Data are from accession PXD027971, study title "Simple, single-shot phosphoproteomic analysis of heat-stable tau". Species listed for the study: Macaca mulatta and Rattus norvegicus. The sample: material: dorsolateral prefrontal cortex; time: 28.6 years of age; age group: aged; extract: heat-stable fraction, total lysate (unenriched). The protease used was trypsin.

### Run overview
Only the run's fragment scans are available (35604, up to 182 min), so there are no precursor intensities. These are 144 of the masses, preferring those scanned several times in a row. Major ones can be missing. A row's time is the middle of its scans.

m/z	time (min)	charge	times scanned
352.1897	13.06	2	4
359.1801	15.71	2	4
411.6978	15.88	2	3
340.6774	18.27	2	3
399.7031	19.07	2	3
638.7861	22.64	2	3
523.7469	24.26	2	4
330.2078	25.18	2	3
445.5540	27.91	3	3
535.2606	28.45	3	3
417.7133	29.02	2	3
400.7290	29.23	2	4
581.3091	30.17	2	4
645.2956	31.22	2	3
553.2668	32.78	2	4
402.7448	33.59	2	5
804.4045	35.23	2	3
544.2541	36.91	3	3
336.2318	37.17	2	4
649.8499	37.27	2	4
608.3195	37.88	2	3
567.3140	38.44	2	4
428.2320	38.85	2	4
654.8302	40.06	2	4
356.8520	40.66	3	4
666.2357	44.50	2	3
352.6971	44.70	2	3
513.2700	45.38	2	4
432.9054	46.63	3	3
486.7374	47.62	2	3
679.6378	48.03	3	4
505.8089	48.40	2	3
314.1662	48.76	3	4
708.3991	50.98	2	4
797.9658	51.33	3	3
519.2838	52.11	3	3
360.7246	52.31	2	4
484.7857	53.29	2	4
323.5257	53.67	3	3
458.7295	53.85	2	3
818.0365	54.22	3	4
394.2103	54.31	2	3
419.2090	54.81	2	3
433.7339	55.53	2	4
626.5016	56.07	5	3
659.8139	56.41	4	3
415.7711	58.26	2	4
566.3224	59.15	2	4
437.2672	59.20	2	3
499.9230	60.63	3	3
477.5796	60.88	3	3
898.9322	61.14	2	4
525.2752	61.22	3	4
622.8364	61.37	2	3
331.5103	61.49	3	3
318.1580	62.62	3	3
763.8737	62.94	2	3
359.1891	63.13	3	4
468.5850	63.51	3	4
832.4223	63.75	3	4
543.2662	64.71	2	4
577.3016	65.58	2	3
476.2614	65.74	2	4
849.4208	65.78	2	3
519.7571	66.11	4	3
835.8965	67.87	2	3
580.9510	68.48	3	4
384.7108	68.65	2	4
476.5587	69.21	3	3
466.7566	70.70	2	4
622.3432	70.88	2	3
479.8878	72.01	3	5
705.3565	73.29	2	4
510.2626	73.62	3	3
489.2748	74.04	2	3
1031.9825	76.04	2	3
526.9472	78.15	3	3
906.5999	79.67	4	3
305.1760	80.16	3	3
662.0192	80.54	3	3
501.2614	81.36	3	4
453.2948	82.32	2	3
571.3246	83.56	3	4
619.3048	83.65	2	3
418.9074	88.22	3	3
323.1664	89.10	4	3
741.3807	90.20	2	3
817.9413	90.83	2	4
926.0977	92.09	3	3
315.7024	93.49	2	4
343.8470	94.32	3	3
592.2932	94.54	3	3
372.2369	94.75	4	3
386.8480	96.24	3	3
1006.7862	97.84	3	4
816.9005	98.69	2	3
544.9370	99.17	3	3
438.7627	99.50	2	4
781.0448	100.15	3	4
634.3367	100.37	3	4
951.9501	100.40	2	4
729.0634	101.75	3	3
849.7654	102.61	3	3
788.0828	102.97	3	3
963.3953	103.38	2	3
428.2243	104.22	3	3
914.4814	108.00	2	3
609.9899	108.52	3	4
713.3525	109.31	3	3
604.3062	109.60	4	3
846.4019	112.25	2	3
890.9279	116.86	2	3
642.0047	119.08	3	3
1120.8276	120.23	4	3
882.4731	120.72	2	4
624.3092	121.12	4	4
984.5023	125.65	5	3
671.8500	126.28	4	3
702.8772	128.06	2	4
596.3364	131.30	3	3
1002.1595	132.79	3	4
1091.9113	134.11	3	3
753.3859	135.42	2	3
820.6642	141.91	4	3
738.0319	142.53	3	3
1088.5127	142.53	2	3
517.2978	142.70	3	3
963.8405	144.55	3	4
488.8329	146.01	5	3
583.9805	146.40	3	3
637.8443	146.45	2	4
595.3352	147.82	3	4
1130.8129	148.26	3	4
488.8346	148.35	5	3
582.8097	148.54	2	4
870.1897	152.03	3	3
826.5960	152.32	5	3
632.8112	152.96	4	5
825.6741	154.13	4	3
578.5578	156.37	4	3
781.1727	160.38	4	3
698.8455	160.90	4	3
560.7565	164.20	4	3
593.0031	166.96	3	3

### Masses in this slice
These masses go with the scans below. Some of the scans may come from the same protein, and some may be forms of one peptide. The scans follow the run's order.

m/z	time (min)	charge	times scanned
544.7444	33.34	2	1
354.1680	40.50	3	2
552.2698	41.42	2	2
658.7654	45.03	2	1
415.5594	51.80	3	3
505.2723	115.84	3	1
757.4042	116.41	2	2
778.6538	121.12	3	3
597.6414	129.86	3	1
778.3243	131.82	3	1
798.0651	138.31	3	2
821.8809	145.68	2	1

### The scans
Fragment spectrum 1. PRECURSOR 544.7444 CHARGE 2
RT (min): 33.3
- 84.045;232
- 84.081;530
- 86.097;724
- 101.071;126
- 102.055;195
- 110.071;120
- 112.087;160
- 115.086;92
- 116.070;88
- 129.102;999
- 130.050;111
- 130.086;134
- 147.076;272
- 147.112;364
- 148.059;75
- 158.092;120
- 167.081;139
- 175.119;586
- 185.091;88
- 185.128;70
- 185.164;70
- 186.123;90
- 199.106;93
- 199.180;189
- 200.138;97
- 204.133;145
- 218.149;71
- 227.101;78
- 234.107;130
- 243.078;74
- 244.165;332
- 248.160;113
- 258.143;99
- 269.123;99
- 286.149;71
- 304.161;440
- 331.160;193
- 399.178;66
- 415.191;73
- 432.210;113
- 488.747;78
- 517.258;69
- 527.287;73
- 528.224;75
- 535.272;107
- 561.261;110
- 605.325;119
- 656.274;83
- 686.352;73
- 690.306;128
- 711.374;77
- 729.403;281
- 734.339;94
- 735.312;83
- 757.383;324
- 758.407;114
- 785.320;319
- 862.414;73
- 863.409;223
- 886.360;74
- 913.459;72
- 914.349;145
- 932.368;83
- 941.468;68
Potential peptides:
  (pyro)-QMREQEER - 99%
Source protein: Glial fibrillary acidic protein (GFAP, I2CYJ9)
Interpreted peaks: y1 at 175.119 | y2 at 304.161 | y4 at 561.261 | y5 at 690.306 | b2 at 243.078 | b3 at 399.178 | b4 at 528.224 | b5 at 656.274 | b6 at 785.320 | b7 at 914.349 | y1-NH3 at 158.092 | y2-H2O at 286.149 | y3-H2O at 415.191 | a1 at 84.045 | Q immonium at 101.071 | E immonium at 102.055 | R-NH3 immonium at 112.087

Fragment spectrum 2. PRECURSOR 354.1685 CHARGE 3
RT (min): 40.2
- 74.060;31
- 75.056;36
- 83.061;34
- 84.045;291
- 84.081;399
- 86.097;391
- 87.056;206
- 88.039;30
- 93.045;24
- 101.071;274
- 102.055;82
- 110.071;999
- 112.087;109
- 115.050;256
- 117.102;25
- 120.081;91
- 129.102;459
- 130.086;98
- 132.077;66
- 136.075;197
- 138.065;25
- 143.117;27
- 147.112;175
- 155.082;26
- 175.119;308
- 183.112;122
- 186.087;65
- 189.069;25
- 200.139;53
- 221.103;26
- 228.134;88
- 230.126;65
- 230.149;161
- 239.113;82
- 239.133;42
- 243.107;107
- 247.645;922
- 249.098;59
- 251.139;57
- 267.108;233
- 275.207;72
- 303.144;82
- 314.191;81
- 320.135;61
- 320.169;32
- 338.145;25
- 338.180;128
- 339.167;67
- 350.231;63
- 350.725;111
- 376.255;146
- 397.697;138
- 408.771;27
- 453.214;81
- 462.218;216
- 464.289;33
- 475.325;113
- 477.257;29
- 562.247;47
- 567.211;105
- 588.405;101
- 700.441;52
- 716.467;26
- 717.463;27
Potential peptides:
  HEANDYRR - 99%
Source protein: Glial fibrillary acidic protein (GFAP, I2CYJ9)
Interpreted peaks: y1 at 175.119 | y3++ at 247.645 | y6++ at 397.697 | y7++ at 462.218 | b2 at 267.108 | b3 at 338.145 | b5 at 567.211 | y2-NH3 at 314.191 | y3-NH3 at 477.257 | y3-NH3++ at 239.133 | y7-H2O++ at 453.214 | b2-H2O at 249.098 | b3-H2O at 320.135 | a2 at 239.113 | int(AN) at 186.087 | int(YR) at 320.169 | E-H2O immonium at 84.045 | N immonium at 87.056 | D immonium at 88.039 | E immonium at 102.055 | H immonium at 110.071 | R-NH3 immonium at 112.087 | Y immonium at 136.075
Probable second peptide in the scan: GGQVQIVTKK, charge 3, m/z 353.22; its peaks: b2 at 115.050 | y1 at 147.112 | b3 at 243.107 | y2 at 275.207 | y3 at 376.255 | y4 at 475.325 | y5 at 588.405 | y6 at 716.467

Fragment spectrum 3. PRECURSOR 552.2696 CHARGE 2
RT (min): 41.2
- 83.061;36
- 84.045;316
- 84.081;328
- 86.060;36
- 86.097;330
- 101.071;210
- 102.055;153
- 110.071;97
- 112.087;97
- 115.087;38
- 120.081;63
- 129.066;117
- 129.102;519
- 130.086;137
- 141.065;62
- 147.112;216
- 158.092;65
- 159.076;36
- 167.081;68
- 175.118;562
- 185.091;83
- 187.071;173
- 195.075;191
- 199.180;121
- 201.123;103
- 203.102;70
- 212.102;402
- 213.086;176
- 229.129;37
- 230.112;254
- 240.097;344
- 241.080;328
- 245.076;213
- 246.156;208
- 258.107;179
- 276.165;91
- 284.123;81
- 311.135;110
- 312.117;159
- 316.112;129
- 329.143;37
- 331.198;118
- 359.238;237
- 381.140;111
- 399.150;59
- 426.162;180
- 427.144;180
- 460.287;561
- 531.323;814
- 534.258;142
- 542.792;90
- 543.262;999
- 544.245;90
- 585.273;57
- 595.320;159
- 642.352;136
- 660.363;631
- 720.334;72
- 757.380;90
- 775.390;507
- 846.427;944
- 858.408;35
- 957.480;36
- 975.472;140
Potential peptides:
  QEADEATLAR - 99%
Source protein: Glial fibrillary acidic protein (GFAP, I2CYJ9)
Interpreted peaks: y1 at 175.118 | y2 at 246.156 | y3 at 359.238 | y4 at 460.287 | y5 at 531.323 | y6 at 660.363 | y7 at 775.390 | y8 at 846.427 | y9 at 975.472 | b2 at 258.107 | b3 at 329.143 | y1-NH3 at 158.092 | y2-NH3 at 229.129 | y6-H2O at 642.352 | y7-H2O at 757.380 | b2-H2O at 240.097 | b2-NH3 at 241.080 | b3-H2O at 311.135 | b3-NH3 at 312.117 | b4-H2O at 426.162 | b4-NH3 at 427.144 | a1 at 101.071 | a2 at 230.112 | precursor-H2O++ at 543.262 | int(AD-CO) at 159.076 | int(AD) at 187.071 | int(DE) at 245.076 | int(EAD) at 316.112 | E-H2O immonium at 84.045 | L/I immonium at 86.097 | E immonium at 102.055 | R-NH3 immonium at 112.087

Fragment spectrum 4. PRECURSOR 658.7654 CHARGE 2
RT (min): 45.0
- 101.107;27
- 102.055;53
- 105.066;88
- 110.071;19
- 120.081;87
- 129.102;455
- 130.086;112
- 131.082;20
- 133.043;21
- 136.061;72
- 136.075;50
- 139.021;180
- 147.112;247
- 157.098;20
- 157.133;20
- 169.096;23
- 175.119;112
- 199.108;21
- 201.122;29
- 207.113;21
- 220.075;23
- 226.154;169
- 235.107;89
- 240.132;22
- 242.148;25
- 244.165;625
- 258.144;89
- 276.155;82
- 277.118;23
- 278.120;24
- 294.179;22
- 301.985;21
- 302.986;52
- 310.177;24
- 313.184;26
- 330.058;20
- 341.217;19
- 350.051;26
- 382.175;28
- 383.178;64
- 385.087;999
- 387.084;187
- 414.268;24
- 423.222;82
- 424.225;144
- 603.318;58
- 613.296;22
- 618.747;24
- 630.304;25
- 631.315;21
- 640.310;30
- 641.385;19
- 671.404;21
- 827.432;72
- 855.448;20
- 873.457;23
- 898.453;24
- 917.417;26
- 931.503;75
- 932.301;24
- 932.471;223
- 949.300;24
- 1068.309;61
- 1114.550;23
Potential peptides: unassigned

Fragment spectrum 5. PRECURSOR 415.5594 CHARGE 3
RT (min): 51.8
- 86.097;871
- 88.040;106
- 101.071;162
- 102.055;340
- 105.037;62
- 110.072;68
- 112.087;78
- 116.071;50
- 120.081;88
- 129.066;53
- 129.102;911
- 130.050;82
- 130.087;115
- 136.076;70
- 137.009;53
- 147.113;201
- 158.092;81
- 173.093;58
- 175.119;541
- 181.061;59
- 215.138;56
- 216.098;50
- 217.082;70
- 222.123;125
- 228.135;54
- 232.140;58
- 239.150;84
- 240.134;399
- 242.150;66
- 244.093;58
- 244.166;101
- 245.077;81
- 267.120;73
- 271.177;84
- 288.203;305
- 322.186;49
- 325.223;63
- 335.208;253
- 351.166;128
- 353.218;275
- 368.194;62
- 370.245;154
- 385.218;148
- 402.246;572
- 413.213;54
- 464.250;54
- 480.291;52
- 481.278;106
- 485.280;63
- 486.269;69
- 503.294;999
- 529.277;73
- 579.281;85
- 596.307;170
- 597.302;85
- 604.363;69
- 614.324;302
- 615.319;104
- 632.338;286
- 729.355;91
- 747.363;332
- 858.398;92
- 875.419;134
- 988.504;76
Potential peptides:
  QKLQDETNLR - 99%
Source protein: Glial fibrillary acidic protein (GFAP, I2CYJ9)
Interpreted peaks: y1 at 175.119 | y2 at 288.203 | y3 at 402.246 | y4 at 503.294 | y5 at 632.338 | y6 at 747.363 | y7 at 875.419 | y8 at 988.504 | b3 at 370.245 | y1-NH3 at 158.092 | y2-NH3 at 271.177 | y3-NH3 at 385.218 | y4-H2O at 485.280 | y4-NH3 at 486.269 | y5-H2O at 614.324 | y6-H2O at 729.355 | y7-NH3 at 858.398 | b2-H2O at 239.150 | b2-NH3 at 240.134 | b2-H2O++ at 120.081 | b3-NH3 at 353.218 | b4-H2O at 480.291 | b4-NH3 at 481.278 | b5-NH3 at 596.307 | b7-H2O++ at 413.213 | a1 at 101.071 | int(TN) at 216.098 | int(DE-CO) at 217.082 | int(NL) at 228.135 | int(LQ) at 242.150 | int(QD) at 244.093 | int(DE) at 245.077 | L/I immonium at 86.097 | D immonium at 88.040 | E immonium at 102.055 | R-NH3 immonium at 112.087

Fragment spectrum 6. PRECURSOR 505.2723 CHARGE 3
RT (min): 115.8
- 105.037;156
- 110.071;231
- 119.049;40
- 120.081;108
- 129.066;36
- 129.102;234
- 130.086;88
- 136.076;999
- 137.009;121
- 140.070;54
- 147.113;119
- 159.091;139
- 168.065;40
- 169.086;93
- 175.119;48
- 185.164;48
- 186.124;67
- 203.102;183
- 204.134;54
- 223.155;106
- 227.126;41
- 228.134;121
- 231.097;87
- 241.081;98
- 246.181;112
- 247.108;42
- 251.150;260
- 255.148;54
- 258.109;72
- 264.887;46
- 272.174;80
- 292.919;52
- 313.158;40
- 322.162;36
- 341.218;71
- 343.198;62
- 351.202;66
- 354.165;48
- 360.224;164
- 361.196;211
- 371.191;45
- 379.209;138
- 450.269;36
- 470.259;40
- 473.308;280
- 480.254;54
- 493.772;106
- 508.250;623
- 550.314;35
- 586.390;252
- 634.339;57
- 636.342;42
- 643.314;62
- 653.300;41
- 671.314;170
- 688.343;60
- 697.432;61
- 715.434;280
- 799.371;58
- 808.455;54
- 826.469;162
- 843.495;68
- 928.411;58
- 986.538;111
Potential peptides:
  HLQEYQELLNVK - 99%
Source protein: Glial fibrillary acidic protein (GFAP, I2CYJ9)
Interpreted peaks: y1 at 147.113 | y2 at 246.181 | y3 at 360.224 | y4 at 473.308 | y5 at 586.390 | y6 at 715.434 | y7 at 843.495 | b2 at 251.150 | b3 at 379.209 | b4 at 508.250 | b5 at 671.314 | b6 at 799.371 | b7 at 928.411 | y1-H2O at 129.102 | y1-NH3 at 130.086 | y3-NH3 at 343.198 | y7-NH3 at 826.469 | b3-H2O at 361.196 | b5-H2O at 653.300 | a2 at 223.155 | a4 at 480.254 | int(LN) at 228.134 | int(QE) at 258.109 | int(LLN) at 341.218 | int(LQE) at 371.191 | int(ELLN) at 470.259 | H immonium at 110.071 | Y immonium at 136.076

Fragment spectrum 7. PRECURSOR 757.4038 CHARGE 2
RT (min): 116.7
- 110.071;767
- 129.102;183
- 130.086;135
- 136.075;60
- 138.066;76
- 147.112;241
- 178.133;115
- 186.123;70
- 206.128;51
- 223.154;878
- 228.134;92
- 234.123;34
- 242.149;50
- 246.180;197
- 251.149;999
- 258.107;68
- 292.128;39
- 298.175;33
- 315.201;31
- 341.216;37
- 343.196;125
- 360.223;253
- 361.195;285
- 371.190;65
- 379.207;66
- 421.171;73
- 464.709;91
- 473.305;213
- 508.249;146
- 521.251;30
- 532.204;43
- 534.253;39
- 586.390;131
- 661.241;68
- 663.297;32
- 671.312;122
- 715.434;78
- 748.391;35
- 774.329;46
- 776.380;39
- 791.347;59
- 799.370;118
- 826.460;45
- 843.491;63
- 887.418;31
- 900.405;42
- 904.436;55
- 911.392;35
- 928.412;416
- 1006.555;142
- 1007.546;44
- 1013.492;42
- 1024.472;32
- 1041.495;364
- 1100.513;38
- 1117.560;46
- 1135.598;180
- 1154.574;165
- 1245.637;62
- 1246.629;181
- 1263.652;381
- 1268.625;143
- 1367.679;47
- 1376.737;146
Same neutral mass as scan 6, at another charge. The peaks in common include scan 6's b7, y1, y2, y3, y4, y5, y6 and y7.
Potential peptides:
  HLQEYQELLNVK - 99%
Source protein: Glial fibrillary acidic protein (GFAP, I2CYJ9)
Interpreted peaks: y1 at 147.112 | y2 at 246.180 | y3 at 360.223 | y4 at 473.305 | y5 at 586.390 | y6 at 715.434 | y7 at 843.491 | y8 at 1006.555 | y9 at 1135.598 | y10 at 1263.652 | y11 at 1376.737 | b2 at 251.149 | b3 at 379.207 | b4 at 508.249 | b5 at 671.312 | b6 at 799.370 | b7 at 928.412 | b7++ at 464.709 | b8 at 1041.495 | b8++ at 521.251 | b9 at 1154.574 | b10 at 1268.625 | b11 at 1367.679 | y1-H2O at 129.102 | y1-NH3 at 130.086 | y3-NH3 at 343.196 | y7-NH3 at 826.460 | y10-H2O at 1245.637 | y10-NH3 at 1246.629 | b3-H2O at 361.195 | b7-NH3 at 911.392 | b8-NH3 at 1024.472 | a2 at 223.154 | precursor-H2O++ at 748.391 | int(LN) at 228.134 | int(LQ) at 242.149 | int(QE) at 258.107 | int(YQ) at 292.128 | int(LLN) at 341.216 | int(LQE) at 371.190 | int(QEY) at 421.171 | int(LQEY) at 534.253 | H immonium at 110.071 | Y immonium at 136.075

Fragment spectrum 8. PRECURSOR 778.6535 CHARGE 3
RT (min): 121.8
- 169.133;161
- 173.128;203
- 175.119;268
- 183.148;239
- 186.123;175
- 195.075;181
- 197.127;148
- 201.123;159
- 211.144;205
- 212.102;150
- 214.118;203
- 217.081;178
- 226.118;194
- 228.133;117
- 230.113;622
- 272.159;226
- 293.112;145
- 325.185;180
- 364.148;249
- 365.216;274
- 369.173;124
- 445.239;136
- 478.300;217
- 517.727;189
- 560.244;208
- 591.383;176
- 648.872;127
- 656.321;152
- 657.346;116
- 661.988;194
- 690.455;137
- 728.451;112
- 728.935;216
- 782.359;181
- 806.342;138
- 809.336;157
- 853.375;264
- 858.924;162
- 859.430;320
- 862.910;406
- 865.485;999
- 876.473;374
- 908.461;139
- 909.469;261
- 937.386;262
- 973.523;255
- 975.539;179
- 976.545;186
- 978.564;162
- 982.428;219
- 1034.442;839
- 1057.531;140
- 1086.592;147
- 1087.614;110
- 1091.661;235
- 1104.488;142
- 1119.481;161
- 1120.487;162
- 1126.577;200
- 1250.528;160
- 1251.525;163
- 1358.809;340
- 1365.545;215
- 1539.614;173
Potential peptides:
  TQYEAMASSN(deam)MHEAEEWYR - 98%
Source protein: Glial fibrillary acidic protein (GFAP, I2CYJ9)
Interpreted peaks: y1 at 175.119 | y5 at 782.359 | y6 at 853.375 | y7 at 982.428 | y8 at 1119.481 | y8++ at 560.244 | y9 at 1250.528 | y10 at 1365.545 | y12 at 1539.614 | b2 at 230.113 | b2-H2O at 212.102 | y8 M+1 at 1120.487 | y9 M+1 at 1251.525

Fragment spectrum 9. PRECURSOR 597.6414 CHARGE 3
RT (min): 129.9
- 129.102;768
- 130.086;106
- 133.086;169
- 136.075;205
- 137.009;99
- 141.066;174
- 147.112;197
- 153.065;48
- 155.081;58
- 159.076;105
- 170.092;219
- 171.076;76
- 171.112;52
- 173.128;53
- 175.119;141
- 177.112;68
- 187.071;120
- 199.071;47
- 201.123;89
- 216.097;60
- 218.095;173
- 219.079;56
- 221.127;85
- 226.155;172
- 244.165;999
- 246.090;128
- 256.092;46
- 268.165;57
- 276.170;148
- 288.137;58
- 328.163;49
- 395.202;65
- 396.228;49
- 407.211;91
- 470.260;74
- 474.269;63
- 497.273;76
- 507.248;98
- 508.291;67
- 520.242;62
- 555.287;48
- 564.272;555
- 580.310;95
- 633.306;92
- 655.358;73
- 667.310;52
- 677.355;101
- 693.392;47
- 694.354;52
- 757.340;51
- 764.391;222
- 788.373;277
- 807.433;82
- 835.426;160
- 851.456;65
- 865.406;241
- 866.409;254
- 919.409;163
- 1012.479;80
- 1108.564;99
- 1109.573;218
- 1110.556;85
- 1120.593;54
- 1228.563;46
Potential peptides:
  NMPGLSAATLASLGGTSSR - 90%
Source protein: LRR binding FLII interacting protein 1 (LRRFIP1, A0A5F8A9S6)
Interpreted peaks: y1 at 175.119 | y5 at 507.248 | y6 at 564.272 | y7 at 677.355 | y8 at 764.391 | y9 at 835.426 | y12 at 1120.593 | b2 at 246.090 | a2 at 218.095

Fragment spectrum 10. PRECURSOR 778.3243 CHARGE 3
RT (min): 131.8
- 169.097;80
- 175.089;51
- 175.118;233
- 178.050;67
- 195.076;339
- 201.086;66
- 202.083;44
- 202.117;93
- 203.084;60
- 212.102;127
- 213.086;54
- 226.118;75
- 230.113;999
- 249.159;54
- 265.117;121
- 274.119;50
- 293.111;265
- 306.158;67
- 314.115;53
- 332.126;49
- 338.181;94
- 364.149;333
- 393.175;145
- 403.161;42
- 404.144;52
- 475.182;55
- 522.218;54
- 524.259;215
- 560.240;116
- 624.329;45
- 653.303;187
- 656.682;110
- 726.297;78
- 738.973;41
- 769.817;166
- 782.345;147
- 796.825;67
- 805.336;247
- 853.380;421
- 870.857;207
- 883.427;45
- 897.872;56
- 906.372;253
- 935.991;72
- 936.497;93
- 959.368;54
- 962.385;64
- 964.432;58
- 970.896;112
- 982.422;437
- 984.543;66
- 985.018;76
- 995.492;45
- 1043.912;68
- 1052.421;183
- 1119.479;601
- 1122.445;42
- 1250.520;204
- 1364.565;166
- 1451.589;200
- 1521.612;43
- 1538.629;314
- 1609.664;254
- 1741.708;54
Relative to scan 8, the neutral mass is about 0.99 Da lighter. The peaks in common include scan 8's b2, y1, y5, y6, y7, y8, y8++ and y9. Shifted by that mass: scan 8's y10 to 1364.565, y12 to 1538.629.
Potential peptides:
  TQYEAMASSNMHEAEEWYR - 99%
Source protein: Glial fibrillary acidic protein (GFAP, I2CYJ9)
Interpreted peaks: y1 at 175.118 | y2 at 338.181 | y3 at 524.259 | y4 at 653.303 | y5 at 782.345 | y6 at 853.380 | y7 at 982.422 | y8 at 1119.479 | y8++ at 560.240 | y9 at 1250.520 | y10 at 1364.565 | y11 at 1451.589 | y11++ at 726.297 | y12 at 1538.629 | y12++ at 769.817 | y13 at 1609.664 | y13++ at 805.336 | y14++ at 870.857 | y15++ at 906.372 | y16++ at 970.896 | y17++ at 1052.421 | b2 at 230.113 | b3 at 393.175 | b4 at 522.218 | y12-NH3 at 1521.612 | y13-NH3++ at 796.825 | y16-NH3++ at 962.385 | y17-NH3++ at 1043.912 | b2-H2O at 212.102 | b2-NH3 at 213.086 | a2 at 202.117 | int(AM-CO) at 175.089 | int(EA) at 201.086 | int(SN) at 202.083 | int(AM) at 203.084 | int(YE-CO) at 265.117 | int(AMA) at 274.119 | int(YE) at 293.111 | int(EAM-H2O) at 314.115 | int(EAM) at 332.126 | int(YEA) at 364.149 | int(EAMA) at 403.161

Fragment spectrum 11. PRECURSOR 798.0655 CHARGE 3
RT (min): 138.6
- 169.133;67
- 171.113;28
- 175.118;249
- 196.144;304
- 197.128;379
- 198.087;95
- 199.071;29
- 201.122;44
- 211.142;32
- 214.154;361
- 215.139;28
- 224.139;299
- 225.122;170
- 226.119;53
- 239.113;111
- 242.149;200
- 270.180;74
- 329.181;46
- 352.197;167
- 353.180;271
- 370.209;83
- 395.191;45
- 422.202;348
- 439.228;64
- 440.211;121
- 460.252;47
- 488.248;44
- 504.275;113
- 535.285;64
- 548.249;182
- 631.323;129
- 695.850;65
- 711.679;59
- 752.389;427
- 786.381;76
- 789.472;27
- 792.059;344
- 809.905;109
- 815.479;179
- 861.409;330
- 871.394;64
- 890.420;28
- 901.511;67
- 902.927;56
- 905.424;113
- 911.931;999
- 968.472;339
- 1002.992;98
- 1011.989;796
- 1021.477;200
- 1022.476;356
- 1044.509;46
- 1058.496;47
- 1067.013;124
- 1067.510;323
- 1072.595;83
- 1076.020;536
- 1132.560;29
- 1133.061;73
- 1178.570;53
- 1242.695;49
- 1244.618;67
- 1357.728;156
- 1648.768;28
Potential peptides:
  QLQSLTCDLESLRGTNESLER - 99%
Source protein: Glial fibrillary acidic protein (GFAP, I2CYJ9)
Interpreted peaks: y1 at 175.118 | y4 at 504.275 | y8 at 905.424 | y11++ at 631.323 | y12++ at 695.850 | y13++ at 752.389 | y14++ at 809.905 | y15++ at 861.409 | y16++ at 911.931 | y17++ at 968.472 | y18++ at 1011.989 | y19++ at 1076.020 | y20++ at 1132.560 | b2 at 242.149 | b3 at 370.209 | y9-NH3 at 1044.509 | y11-NH3 at 1244.618 | y16-H2O++ at 902.927 | y18-H2O++ at 1002.992 | y19-H2O++ at 1067.013 | y19-NH3++ at 1067.510 | b2-H2O at 224.139 | b2-NH3 at 225.122 | b3-H2O at 352.197 | b3-NH3 at 353.180 | b4-H2O at 439.228 | b4-NH3 at 440.211 | b8-H2O at 871.394 | a2 at 214.154 | precursor-H2O+++ at 792.059 | int(LT-H2O) at 197.128 | int(SL) at 201.122 | int(LT) at 215.139 | int(LQS) at 329.181 | y20++ M+1 at 1133.061

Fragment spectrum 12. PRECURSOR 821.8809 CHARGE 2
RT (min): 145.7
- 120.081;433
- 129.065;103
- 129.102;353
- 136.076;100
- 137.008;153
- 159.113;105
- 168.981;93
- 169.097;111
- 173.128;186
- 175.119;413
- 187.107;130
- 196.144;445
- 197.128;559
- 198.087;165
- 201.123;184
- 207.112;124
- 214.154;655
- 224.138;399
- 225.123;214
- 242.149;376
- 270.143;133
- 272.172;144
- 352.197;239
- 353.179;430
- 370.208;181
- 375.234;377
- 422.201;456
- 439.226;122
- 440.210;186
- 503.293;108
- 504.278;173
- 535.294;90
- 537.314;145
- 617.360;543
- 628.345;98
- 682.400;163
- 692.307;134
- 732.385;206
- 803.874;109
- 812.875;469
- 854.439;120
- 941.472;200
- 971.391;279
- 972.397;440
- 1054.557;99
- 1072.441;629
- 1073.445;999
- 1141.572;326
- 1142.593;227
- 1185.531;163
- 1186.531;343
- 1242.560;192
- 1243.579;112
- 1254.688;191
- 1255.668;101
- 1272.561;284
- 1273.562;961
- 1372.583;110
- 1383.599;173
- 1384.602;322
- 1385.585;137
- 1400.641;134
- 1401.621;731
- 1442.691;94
Relative to scan 11, the neutral mass is about 749.43 Da lighter. Recurring here: scan 11's b2, b3 and y1.
Potential peptides:
  QLQSLT(ph)C(cam)DLESLR - 99%
Source protein: Glial fibrillary acidic protein (GFAP, I2CYJ9)
Interpreted peaks: y1 at 175.119 | y3 at 375.234 | y4 at 504.278 | y5 at 617.360 | y6 at 732.385 | y8 at 1073.445 | y9 at 1186.531 | y10 at 1273.562 | y11 at 1401.621 | b2 at 242.149 | b3 at 370.208 | y11-H2O at 1383.599 | y11-NH3 at 1384.602 | y11-H2O++ at 692.307 | b2-H2O at 224.138 | b2-NH3 at 225.123 | b3-H2O at 352.197 | b3-NH3 at 353.179 | b4-H2O at 439.226 | b4-NH3 at 440.210 | a2 at 214.154 | precursor-H2O++ at 812.875 | int(SL-CO) at 173.128 | int(SL) at 201.123

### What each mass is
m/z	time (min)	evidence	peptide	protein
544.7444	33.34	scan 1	(pyro)-QMREQEER	GFAP
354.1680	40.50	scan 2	HEANDYRR	GFAP
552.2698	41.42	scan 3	QEADEATLAR	GFAP
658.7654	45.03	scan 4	not assigned	-
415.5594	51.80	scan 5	QKLQDETNLR	GFAP
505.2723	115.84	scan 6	HLQEYQELLNVK	GFAP
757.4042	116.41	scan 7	HLQEYQELLNVK	GFAP
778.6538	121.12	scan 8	TQYEAMASSN(deam)MHEAEEWYR	GFAP
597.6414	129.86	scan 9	NMPGLSAATLASLGGTSSR	LRRFIP1
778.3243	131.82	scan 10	TQYEAMASSNMHEAEEWYR	GFAP
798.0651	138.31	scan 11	QLQSLTCDLESLRGTNESLER	GFAP
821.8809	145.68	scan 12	QLQSLT(ph)C(cam)DLESLR	GFAP

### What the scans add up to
- Scans 1, 2, 3, 5, 6, 7, 8, 10, 11 and 12: 8 peptides of Glial fibrillary acidic protein (GFAP, I2CYJ9). These scans cover residues 153-162, 174-183, 240-258, 280-316 and 345-356 of its 432 residues.